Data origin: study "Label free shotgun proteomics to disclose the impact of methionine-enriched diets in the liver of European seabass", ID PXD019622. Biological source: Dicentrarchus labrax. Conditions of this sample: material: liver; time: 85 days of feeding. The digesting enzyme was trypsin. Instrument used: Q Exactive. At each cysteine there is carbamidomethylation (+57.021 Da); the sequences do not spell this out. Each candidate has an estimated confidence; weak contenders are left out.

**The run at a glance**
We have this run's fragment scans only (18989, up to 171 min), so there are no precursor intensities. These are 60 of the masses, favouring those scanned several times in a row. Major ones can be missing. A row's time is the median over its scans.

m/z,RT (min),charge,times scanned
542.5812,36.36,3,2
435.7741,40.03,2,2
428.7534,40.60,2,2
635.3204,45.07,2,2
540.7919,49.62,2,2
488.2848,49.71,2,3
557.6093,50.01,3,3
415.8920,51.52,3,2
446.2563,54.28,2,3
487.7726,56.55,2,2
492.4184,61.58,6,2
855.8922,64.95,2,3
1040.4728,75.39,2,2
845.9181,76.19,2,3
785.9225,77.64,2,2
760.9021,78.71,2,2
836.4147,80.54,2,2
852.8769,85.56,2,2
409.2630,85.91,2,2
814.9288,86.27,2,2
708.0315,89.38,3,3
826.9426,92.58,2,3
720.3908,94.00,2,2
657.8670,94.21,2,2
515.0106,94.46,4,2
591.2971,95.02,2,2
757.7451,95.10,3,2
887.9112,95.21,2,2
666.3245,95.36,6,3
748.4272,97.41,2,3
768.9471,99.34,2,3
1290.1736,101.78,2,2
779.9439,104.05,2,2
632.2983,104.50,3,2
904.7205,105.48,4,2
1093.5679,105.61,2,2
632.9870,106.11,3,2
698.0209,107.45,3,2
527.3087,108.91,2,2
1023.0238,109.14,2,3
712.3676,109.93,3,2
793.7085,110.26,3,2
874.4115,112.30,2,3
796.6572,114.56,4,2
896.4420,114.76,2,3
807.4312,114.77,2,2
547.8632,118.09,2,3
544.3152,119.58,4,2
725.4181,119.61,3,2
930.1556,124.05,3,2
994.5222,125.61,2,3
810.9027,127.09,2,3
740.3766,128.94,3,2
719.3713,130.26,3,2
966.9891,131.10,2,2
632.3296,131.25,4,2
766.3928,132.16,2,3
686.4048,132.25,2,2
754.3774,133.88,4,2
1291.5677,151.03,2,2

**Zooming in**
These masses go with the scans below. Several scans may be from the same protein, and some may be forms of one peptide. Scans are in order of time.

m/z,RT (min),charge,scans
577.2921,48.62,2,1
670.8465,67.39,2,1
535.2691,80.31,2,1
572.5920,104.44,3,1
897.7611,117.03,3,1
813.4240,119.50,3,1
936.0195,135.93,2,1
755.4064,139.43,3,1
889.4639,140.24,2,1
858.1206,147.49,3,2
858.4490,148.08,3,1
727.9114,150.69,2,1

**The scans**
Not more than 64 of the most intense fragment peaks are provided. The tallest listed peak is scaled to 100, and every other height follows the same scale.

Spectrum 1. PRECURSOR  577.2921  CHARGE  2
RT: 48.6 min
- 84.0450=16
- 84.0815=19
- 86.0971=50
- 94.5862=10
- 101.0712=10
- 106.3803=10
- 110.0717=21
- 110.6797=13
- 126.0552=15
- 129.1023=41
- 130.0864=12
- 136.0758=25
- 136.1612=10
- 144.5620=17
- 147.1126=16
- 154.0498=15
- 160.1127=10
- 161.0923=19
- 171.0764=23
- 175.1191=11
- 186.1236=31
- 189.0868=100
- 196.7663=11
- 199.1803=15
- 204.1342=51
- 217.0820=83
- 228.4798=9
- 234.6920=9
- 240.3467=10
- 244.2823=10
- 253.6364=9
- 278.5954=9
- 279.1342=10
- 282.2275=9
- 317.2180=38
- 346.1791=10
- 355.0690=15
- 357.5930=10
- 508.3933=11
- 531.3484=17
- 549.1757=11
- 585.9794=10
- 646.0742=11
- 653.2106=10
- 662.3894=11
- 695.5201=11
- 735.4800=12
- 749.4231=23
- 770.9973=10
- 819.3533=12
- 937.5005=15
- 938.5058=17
What each peak is:
y1 +K	147.1126
y2 +G	204.1342
y3 +I	317.2180
y5 +TL	531.3484
y6 +M	662.3894
y7 +S	749.4231
y9 +TS	937.5005
b2 +SE	217.0820
y1-H2O	129.1023
y1-NH3	130.0864
y2-H2O	186.1236
b8-H2O	819.3533
a2	189.0868
int MTL	346.1791
E-H2O immonium	84.0450
K-NH3 immonium	84.0815
L/I immonium	86.0971
y9 13C	938.5058
Peptide candidates: {"SETSSMTLIGK": "99%"}

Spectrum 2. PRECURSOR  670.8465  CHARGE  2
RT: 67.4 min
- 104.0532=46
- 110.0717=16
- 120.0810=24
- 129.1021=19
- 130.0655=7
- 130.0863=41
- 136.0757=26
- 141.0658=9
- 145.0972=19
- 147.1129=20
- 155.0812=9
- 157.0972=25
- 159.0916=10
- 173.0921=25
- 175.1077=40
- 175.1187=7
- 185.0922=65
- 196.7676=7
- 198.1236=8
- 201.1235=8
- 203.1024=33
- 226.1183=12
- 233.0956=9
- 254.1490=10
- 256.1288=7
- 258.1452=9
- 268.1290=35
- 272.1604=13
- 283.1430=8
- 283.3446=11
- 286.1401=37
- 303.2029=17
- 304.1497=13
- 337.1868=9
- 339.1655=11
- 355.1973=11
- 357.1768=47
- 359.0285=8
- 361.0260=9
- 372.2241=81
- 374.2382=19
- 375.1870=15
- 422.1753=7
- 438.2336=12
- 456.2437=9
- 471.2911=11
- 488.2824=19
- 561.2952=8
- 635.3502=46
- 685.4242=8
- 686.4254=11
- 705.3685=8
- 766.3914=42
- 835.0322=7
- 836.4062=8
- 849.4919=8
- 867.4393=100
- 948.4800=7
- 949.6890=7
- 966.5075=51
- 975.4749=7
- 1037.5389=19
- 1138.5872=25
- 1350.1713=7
What each peak is:
y1 +K	147.1129
y3 +GV	303.2029
y4 +A	374.2382
y5 +N	488.2824
y6 +F	635.3502
y7 +M	766.3914
y8 +T	867.4393
y9 +V	966.5075
y10 +A	1037.5389
y11 +T	1138.5872
b2 +TT	203.1024
b3 +T	304.1497
b4 +A	375.1870
y1-H2O	129.1021
y1-NH3	130.0863
b2-H2O	185.0922
b3-H2O	286.1401
b4-H2O	357.1768
b5-H2O	456.2437
a2	175.1077
int TA-CO	145.0972
int TA-H2O	155.0812
int GV	157.0972
int TA	173.0921
int VT	201.1235
int TM	233.0956
int TAV-H2O	254.1490
int TAV	272.1604
M immonium	104.0532
F immonium	120.0810
Peptide candidates: {"TTTAVTMFNAGVK": "99%"}

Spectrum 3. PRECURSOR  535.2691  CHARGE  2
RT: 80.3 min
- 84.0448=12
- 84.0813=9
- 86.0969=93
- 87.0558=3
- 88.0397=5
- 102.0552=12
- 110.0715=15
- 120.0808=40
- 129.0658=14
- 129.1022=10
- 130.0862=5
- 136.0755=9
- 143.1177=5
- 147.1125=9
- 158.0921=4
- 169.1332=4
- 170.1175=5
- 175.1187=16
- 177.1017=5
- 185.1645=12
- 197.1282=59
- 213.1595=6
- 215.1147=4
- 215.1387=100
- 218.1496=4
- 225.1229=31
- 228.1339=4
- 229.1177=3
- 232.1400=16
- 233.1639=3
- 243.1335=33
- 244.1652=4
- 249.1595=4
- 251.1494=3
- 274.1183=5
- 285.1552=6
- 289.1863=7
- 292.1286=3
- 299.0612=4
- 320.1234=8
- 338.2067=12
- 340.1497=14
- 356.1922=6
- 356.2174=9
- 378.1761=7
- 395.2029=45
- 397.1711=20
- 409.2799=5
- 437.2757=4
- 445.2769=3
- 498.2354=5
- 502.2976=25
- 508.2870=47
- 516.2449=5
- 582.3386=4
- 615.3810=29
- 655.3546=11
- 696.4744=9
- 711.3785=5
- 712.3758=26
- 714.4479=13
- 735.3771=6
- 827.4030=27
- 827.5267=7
What each peak is:
y1 +R	175.1187
y2 +G	232.1400
y3 +Y	395.2029
y4 +I	508.2870
y5 +F	655.3546
y6 +G	712.3758
y7 +D	827.4030
b2 +EI	243.1335
y1-NH3	158.0921
y2-NH3	215.1147
y3-NH3	378.1761
b2-H2O	225.1229
b3-H2O	340.1497
b4-H2O	397.1711
a1	102.0552
a2	215.1387
int ID	229.1177
int DGF	320.1234
E-H2O immonium	84.0448
L/I immonium	86.0969
D immonium	88.0397
F immonium	120.0808
Y immonium	136.0755
Peptide candidates: {"EIDGFIYGR": "99%"}
Probably co-isolated: ELLVIGGVAAK (2+, m/z 535.33): y1 147.1125, y2 218.1496, y3 289.1863, b3 356.2174, y5 445.2769, y6 502.2976, y7 615.3810, y8 714.4479

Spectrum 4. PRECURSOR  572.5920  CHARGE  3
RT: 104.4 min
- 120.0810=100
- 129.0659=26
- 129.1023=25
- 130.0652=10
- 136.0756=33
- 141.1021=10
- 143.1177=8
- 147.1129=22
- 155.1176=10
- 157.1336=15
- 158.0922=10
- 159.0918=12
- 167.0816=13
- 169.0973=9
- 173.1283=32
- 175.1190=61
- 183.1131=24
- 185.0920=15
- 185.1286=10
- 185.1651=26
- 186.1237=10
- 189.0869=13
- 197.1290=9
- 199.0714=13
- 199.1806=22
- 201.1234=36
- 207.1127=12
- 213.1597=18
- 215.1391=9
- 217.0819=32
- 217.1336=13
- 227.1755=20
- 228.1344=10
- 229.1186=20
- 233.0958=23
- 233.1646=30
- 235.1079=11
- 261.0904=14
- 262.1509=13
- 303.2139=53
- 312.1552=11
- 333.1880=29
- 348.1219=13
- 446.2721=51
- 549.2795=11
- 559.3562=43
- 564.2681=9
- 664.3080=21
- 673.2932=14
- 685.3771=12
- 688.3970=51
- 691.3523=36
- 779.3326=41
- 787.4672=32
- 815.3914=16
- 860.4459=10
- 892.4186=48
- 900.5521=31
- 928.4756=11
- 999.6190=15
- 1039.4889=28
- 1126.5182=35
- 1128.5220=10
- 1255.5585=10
What each peak is:
y1 +R	175.1190
y2 +K	303.2139
y4 +MD	549.2795
y5 +D	664.3080
y6 +D	779.3326
y7 +L	892.4186
y8 +F	1039.4889
y9 +S	1126.5182
y10 +E	1255.5585
b2 +LS	201.1234
y1-NH3	158.0922
b2-H2O	183.1131
b3-H2O	312.1552
a2	173.1283
int SEM	348.1219
F immonium	120.0810
Peptide candidates: {"LSEMESFLDDMDKR": "99%"}

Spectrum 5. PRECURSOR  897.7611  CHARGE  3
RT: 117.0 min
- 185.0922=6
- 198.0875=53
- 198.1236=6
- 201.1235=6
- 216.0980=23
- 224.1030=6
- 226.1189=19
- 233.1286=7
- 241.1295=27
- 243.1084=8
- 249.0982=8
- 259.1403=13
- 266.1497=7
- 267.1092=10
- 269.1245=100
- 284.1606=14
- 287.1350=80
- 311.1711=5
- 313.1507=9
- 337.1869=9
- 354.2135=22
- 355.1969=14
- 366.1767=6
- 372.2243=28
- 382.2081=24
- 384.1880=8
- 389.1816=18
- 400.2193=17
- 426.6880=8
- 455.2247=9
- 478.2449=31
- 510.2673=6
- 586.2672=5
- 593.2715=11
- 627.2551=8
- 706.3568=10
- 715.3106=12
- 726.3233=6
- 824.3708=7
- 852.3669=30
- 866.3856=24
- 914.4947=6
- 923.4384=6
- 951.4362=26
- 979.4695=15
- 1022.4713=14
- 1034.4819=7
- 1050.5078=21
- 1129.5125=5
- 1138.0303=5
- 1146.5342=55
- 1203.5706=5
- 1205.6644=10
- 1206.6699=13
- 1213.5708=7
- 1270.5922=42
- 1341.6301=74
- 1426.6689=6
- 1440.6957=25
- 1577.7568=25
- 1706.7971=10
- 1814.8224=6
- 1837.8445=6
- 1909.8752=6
What each peak is:
y4	478.2449
y5 +D	593.2715
y6 +L	706.3568
y7 +C	866.3856
y8 +L	979.4695
y9 +A	1050.5078
y10 +Y	1213.5708
y11 +G	1270.5922
y12 +A	1341.6301
y13 +V	1440.6957
y14 +H	1577.7568
y15 +E	1706.7971
y16 +M	1837.8445
y21^2	1146.5342
b3 +GGT	216.0980
b4 +A	287.1350
b5 +I	400.2193
b3-H2O	198.0875
b4-H2O	269.1245
b5-H2O	382.2081
a4	259.1403
a5	372.2243
int PQ-CO	198.1236
int PQ	226.1189
int EH-H2O	249.0982
int EH	267.1092
int PQS	313.1507
int EHV	366.1767
int PQSA	384.1880
int PQSAA	455.2247
int PQSAAM	586.2672
Peptide candidates: {"GGTAIPQSAAMEHVAGYALCLDMTAR": "99%"}

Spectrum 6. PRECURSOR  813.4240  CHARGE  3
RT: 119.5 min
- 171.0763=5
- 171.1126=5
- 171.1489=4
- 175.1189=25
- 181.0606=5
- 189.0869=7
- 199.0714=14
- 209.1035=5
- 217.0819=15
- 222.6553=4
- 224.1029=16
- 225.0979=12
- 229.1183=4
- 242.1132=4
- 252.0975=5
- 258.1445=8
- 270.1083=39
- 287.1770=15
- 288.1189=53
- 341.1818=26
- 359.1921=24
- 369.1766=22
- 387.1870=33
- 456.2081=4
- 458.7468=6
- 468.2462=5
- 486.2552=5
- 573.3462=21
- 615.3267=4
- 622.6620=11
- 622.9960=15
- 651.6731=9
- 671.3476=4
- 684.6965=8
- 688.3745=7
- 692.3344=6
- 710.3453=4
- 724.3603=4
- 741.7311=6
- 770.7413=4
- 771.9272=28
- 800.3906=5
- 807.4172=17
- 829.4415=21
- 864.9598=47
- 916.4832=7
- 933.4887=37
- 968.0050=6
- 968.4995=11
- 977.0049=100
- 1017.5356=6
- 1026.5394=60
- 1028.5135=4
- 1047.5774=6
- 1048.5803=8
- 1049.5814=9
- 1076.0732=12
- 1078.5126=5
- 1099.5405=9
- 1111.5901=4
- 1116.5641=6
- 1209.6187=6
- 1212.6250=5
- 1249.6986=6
What each peak is:
y1 +R	175.1189
y3^2 +IR	222.6553
y4 +E	573.3462
y4^2	287.1770
y5 +D	688.3745
y7 +VE	916.4832
y7^2	458.7468
y9 +AE	1116.5641
y10^2 +L	615.3267
y13^2 +SLL	771.9272
y14^2 +D	829.4415
y15^2 +A	864.9598
y16^2 +H	933.4887
y17^2 +S	977.0049
y18^2 +V	1026.5394
y19^2 +V	1076.0732
y20^2 +A	1111.5901
b2 +ES	217.0819
b3 +A	288.1189
b4 +V	387.1870
b5 +V	486.2552
b7 +SH	710.3453
b12	1209.6187
y5-NH3	671.3476
y6-NH3	800.3906
y9-NH3	1099.5405
y10-NH3	1212.6250
y17-H2O^2	968.0050
y17-NH3^2	968.4995
y18-H2O^2	1017.5356
b2-H2O	199.0714
b3-H2O	270.1083
b4-H2O	369.1766
b5-H2O	468.2462
b7-H2O	692.3344
b11-H2O	1078.5126
a2	189.0869
a4	359.1921
precursor-H2O^3	807.4172
int AV	171.1126
int HA	209.1035
int SH	225.0979
int EV	229.1183
int SAV	258.1445
Peptide candidates: {"ESAVVSHADSLLLAEVEDEIRR": "99%"}

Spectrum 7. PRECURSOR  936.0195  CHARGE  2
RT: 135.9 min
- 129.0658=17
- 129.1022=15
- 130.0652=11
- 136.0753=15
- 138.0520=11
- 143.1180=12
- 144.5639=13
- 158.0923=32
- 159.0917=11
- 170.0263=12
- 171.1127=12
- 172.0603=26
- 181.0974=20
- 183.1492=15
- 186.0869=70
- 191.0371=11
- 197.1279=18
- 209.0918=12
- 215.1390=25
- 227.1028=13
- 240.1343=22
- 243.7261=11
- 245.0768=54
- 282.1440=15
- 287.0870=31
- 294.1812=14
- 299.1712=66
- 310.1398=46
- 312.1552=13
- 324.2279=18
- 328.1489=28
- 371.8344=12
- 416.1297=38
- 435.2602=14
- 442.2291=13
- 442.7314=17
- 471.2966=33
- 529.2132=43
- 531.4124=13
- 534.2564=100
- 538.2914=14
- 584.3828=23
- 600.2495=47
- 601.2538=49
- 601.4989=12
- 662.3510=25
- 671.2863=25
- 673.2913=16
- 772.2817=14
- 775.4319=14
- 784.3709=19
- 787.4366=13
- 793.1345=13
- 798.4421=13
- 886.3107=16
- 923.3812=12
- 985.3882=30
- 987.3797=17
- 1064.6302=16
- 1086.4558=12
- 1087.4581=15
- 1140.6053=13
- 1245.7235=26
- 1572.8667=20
What each peak is:
y5	534.2564
y6 +K	662.3510
y7 +L	775.4319
y11	1245.7235
y14 +PTE	1572.8667
b2 +NA	186.0869
b3 +I	299.1712
b3-NH3	282.1440
a2	158.0923
int PTE-H2O	310.1398
int PIL	324.2279
int PTE	328.1489
int PILF	471.2966
int PILFL	584.3828
Y immonium	136.0753
Peptide candidates: {"NAIPTEPILFLKPPSAY": "85%"}

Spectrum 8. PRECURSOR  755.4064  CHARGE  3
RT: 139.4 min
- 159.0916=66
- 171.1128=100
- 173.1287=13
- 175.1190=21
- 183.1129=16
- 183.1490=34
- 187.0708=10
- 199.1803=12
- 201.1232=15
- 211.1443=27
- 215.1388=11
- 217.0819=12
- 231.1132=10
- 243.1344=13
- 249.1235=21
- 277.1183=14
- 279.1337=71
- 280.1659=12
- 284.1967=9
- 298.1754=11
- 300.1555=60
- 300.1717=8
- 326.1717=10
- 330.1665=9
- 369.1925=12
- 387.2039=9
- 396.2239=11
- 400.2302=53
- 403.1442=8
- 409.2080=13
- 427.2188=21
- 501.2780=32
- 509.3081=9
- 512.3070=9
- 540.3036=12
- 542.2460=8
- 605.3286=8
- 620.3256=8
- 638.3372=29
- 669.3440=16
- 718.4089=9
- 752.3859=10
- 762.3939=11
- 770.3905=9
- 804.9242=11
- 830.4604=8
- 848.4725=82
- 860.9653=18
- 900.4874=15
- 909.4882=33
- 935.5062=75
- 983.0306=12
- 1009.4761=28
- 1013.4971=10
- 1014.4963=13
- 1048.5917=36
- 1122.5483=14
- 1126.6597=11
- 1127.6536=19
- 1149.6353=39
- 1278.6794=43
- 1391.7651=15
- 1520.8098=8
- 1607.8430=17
What each peak is:
y1 +R	175.1190
y3 +PQ	400.2302
y4 +T	501.2780
y5 +H	638.3372
y7 +PI	848.4725
y8 +S	935.5062
y9 +L	1048.5917
y10 +T	1149.6353
y11 +E	1278.6794
y12 +L	1391.7651
y13 +E	1520.8098
y14 +S	1607.8430
y15^2 +L	860.9653
y16^2 +P	909.4882
y17^2 +F	983.0306
b2 +GI	171.1128
b3 +E	300.1555
y5-H2O	620.3256
y7-H2O	830.4604
y16-H2O^2	900.4874
int LS-CO	173.1287
int LS-H2O	183.1129
int PL-CO	183.1490
int LS	201.1232
int PL	211.1443
int TL	215.1388
int SE	217.0819
int IE	243.1344
int EF-CO	249.1235
int EF	277.1183
int PLS-H2O	280.1659
int PLS	298.1754
int LSE	330.1665
int PLSE	427.2188
int PLSEL	540.3036
int PLSELE	669.3440
Peptide candidates: {"GIEFPLSELETLSPIHTPQR": "90%"}

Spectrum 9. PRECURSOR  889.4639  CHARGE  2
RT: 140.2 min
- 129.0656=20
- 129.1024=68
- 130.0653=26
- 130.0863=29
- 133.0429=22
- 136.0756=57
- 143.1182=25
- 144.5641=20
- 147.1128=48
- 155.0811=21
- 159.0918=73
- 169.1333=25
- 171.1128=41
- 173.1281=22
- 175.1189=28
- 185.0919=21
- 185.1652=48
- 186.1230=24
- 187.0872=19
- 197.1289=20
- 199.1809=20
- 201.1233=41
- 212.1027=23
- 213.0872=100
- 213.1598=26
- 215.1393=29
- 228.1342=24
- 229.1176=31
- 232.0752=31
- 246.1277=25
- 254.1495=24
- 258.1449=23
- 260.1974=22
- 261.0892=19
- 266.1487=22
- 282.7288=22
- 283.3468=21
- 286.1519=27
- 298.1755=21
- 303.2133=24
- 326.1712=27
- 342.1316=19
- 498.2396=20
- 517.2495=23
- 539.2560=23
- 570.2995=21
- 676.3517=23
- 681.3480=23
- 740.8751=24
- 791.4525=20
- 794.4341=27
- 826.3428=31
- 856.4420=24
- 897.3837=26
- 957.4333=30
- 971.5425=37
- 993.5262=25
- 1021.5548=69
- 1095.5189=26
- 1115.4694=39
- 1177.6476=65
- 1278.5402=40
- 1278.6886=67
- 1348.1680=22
What each peak is:
y1 +K	147.1128
y2 +L	260.1974
y5 +YEE	681.3480
y6 +I	794.4341
y8 +VQ	1021.5548
y10 +GV	1177.6476
y11 +T	1278.6886
b9	856.4420
y1-H2O	129.1024
y1-NH3	130.0863
int TGV	258.1449
int PDL	326.1712
Y immonium	136.0756
Peptide candidates: {"SSPDLTGVVQIYEELK": "99%"}

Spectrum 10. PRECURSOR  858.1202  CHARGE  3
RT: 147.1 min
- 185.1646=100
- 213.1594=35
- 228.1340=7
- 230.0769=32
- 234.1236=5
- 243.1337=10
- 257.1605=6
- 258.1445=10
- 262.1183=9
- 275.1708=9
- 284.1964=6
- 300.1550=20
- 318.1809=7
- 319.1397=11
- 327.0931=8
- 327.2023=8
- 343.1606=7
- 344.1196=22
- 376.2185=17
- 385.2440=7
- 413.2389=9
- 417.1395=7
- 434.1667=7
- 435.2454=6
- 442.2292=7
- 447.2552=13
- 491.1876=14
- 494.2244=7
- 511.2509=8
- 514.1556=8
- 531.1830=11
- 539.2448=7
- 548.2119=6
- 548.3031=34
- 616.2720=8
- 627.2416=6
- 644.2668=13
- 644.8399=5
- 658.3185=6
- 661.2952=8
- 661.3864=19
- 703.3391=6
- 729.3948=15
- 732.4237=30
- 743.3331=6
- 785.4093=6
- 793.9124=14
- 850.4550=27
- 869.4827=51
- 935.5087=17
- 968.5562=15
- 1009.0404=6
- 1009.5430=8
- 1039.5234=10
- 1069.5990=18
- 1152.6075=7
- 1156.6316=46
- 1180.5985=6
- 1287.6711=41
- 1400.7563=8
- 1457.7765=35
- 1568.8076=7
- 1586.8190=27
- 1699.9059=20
What each peak is:
y2 +QK	275.1708
y3 +T	376.2185
y4 +A	447.2552
y5 +T	548.3031
y6 +I	661.3864
y7 +A	732.4237
y8 +H	869.4827
y8^2	435.2454
y9 +V	968.5562
y10 +T	1069.5990
y11 +S	1156.6316
y12 +M	1287.6711
y13 +L	1400.7563
y14 +G	1457.7765
y14^2	729.3948
y15 +E	1586.8190
y15^2	793.9124
y16 +I	1699.9059
y16^2	850.4550
y18^2 +GI	935.5087
y19^2 +F	1009.0404
y22^2 +NDN	1180.5985
b2 +VI	213.1594
b3 +N	327.2023
b4 +D	442.2292
b6 +NF	703.3391
y2-H2O	257.1605
y2-NH3	258.1445
y15-H2O	1568.8076
b5-NH3	539.2448
b7-NH3	743.3331
a2	185.1646
int IN	228.1340
int ND	230.0769
int NF-CO	234.1236
int IE	243.1337
int NF	262.1183
int GII	284.1964
int IEG	300.1550
int FGI	318.1809
int NFG	319.1397
int IND	343.1606
int NDN	344.1196
int GIIE	413.2389
int DNFG	434.1667
int NDNF	491.1876
y19^2 13C	1009.5430
Peptide candidates: {"VINDNFGIIEGLMSTVHAITATQK": "99%"}

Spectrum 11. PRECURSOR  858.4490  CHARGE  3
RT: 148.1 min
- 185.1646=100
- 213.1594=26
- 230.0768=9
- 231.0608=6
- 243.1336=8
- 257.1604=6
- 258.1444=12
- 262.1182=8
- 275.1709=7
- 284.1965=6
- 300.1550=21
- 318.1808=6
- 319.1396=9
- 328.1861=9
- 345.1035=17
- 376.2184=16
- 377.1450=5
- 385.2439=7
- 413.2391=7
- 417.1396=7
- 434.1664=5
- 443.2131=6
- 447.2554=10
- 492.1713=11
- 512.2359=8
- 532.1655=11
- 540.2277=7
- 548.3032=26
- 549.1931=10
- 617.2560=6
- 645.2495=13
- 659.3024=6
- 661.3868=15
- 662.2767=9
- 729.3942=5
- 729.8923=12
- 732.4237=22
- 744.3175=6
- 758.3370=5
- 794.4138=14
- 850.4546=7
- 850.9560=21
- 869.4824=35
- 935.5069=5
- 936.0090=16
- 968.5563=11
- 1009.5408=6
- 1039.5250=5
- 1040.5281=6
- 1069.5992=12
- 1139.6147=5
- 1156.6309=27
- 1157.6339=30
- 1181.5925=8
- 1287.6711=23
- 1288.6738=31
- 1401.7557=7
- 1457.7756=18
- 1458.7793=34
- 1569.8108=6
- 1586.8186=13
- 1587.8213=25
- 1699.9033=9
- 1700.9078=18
Against scan 10, the neutral mass is about 0.99 Da heavier. The peaks in common include scan 10's y11, y12, y14, y14^2, y15, y16, y16^2 and y18^2. Moved by the same mass: that scan's b3 to 328.1861, b4 to 443.2131.
What each peak is:
y2 +QK	275.1709
y3 +T	376.2184
y4 +A	447.2554
y5 +T	548.3032
y6 +I	661.3868
y7 +A	732.4237
y8 +H	869.4824
y9 +V	968.5563
y10 +T	1069.5992
y11 +S	1156.6309
y12 +M	1287.6711
y14 +GL	1457.7756
y14^2	729.3942
y15 +E	1586.8186
y16 +I	1699.9033
y16^2	850.4546
y18^2 +GI	935.5069
b2 +VI	213.1594
b3 +N(deam)	328.1861
b4 +D	443.2131
y2-H2O	257.1604
y2-NH3	258.1444
b5-NH3	540.2277
b7-NH3	744.3175
a2	185.1646
int DN	230.0768
int N(deam)D	231.0608
int IE	243.1336
int NF	262.1182
int GII	284.1965
int IEG	300.1550
int FGI	318.1808
int NFG	319.1396
int N(deam)DN	345.1035
int DNF	377.1450
int GIIE	413.2391
int DNFG	434.1664
int N(deam)DNF	492.1713
y11 13C	1157.6339
y12 13C	1288.6738
y16 13C	1700.9078
Peptide candidates: {"VIN(deam)DNFGIIEGLMSTVHAITATQK": "98%"}

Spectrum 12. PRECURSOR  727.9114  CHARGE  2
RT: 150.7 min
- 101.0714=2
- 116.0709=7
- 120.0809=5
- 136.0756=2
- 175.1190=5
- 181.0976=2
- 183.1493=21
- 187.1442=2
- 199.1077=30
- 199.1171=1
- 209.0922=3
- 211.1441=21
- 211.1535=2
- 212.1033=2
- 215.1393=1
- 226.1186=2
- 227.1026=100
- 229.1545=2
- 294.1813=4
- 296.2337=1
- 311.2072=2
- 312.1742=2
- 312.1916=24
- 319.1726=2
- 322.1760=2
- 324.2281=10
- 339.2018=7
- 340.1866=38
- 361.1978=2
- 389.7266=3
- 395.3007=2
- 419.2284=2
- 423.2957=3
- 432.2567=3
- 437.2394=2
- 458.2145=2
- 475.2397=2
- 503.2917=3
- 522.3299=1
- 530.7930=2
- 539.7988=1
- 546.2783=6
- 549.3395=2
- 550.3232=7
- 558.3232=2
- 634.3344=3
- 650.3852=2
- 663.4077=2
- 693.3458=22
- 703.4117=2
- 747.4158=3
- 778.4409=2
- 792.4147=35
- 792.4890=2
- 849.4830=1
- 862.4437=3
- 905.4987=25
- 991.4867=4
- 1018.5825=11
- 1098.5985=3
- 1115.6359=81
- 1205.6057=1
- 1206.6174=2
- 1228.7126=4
What each peak is:
y1 +R	175.1190
y10	1018.5825
y11 +P	1115.6359
y11^2	558.3232
b3 +(ac)-LSP	340.1866
b4 +P	437.2394
b3-H2O	322.1760
b4-H2O	419.2284
b9-H2O	905.4987
a2	215.1393
a3	312.1916
Peptide candidates: {"(ac)-LSPPGLKMGKATGR": "35%", "(ac)-LSPPLGKMGKATGR": "20%"}

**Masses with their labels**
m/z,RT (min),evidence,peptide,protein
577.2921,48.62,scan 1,SETSSMTLIGK,Vesicle-fusing ATPase (A0A8C4I641)
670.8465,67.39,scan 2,TTTAVTMFNAGVK,"Peptidase M20 domain containing 1, tandem duplicate 2 (A0A8P4FW48)"
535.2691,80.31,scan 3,EIDGFIYGR,"Peptidase M20 domain containing 1, tandem duplicate 2 (A0A8P4FW48)"
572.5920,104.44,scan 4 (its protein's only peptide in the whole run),LSEMESFLDDMDKR,mphosph10 (rests on one peptide)
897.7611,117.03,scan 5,GGTAIPQSAAMEHVAGYALCLDMTAR,fahd1
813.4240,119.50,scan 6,ESAVVSHADSLLLAEVEDEIRR,dhdh.2
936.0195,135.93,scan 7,NAIPTEPILFLKPPSAY,fahd1
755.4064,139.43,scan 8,GIEFPLSELETLSPIHTPQR,Target of myb1 like 2 membrane trafficking protein (A0A8P4GNE0)
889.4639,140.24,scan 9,SSPDLTGVVQIYEELK,Target of myb1 like 2 membrane trafficking protein (A0A8P4GNE0)
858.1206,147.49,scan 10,VINDNFGIIEGLMSTVHAITATQK,Glyceraldehyde-3-phosphate dehydrogenase (A0A8C4DCF7)
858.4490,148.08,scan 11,VIN(deam)DNFGIIEGLMSTVHAITATQK,Glyceraldehyde-3-phosphate dehydrogenase (A0A8C4DCF7)
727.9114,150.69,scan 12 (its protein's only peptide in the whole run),(ac)-LSPPGLKMGKATGR (only a guess),"ptch1, if the peptide is right (rests on one peptide)"

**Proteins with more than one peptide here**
- Scans 2 and 3: 2 peptides of Peptidase M20 domain containing 1, tandem duplicate 2 (A0A8P4FW48). These scans cover residues 215-223 and 407-419 of its 574 residues.
- Scans 5 and 7: 2 peptides of Oxaloacetate tautomerase FAHD1, mitochondrial (fahd1, A0A8P4G4N3). These scans cover residues 32-48 and 77-102 of its 220 residues.
- Scans 8 and 9: 2 peptides of Target of myb1 like 2 membrane trafficking protein (LOC127372784, A0A8P4GNE0). These scans cover residues 130-145 and 148-167 of its 527 residues.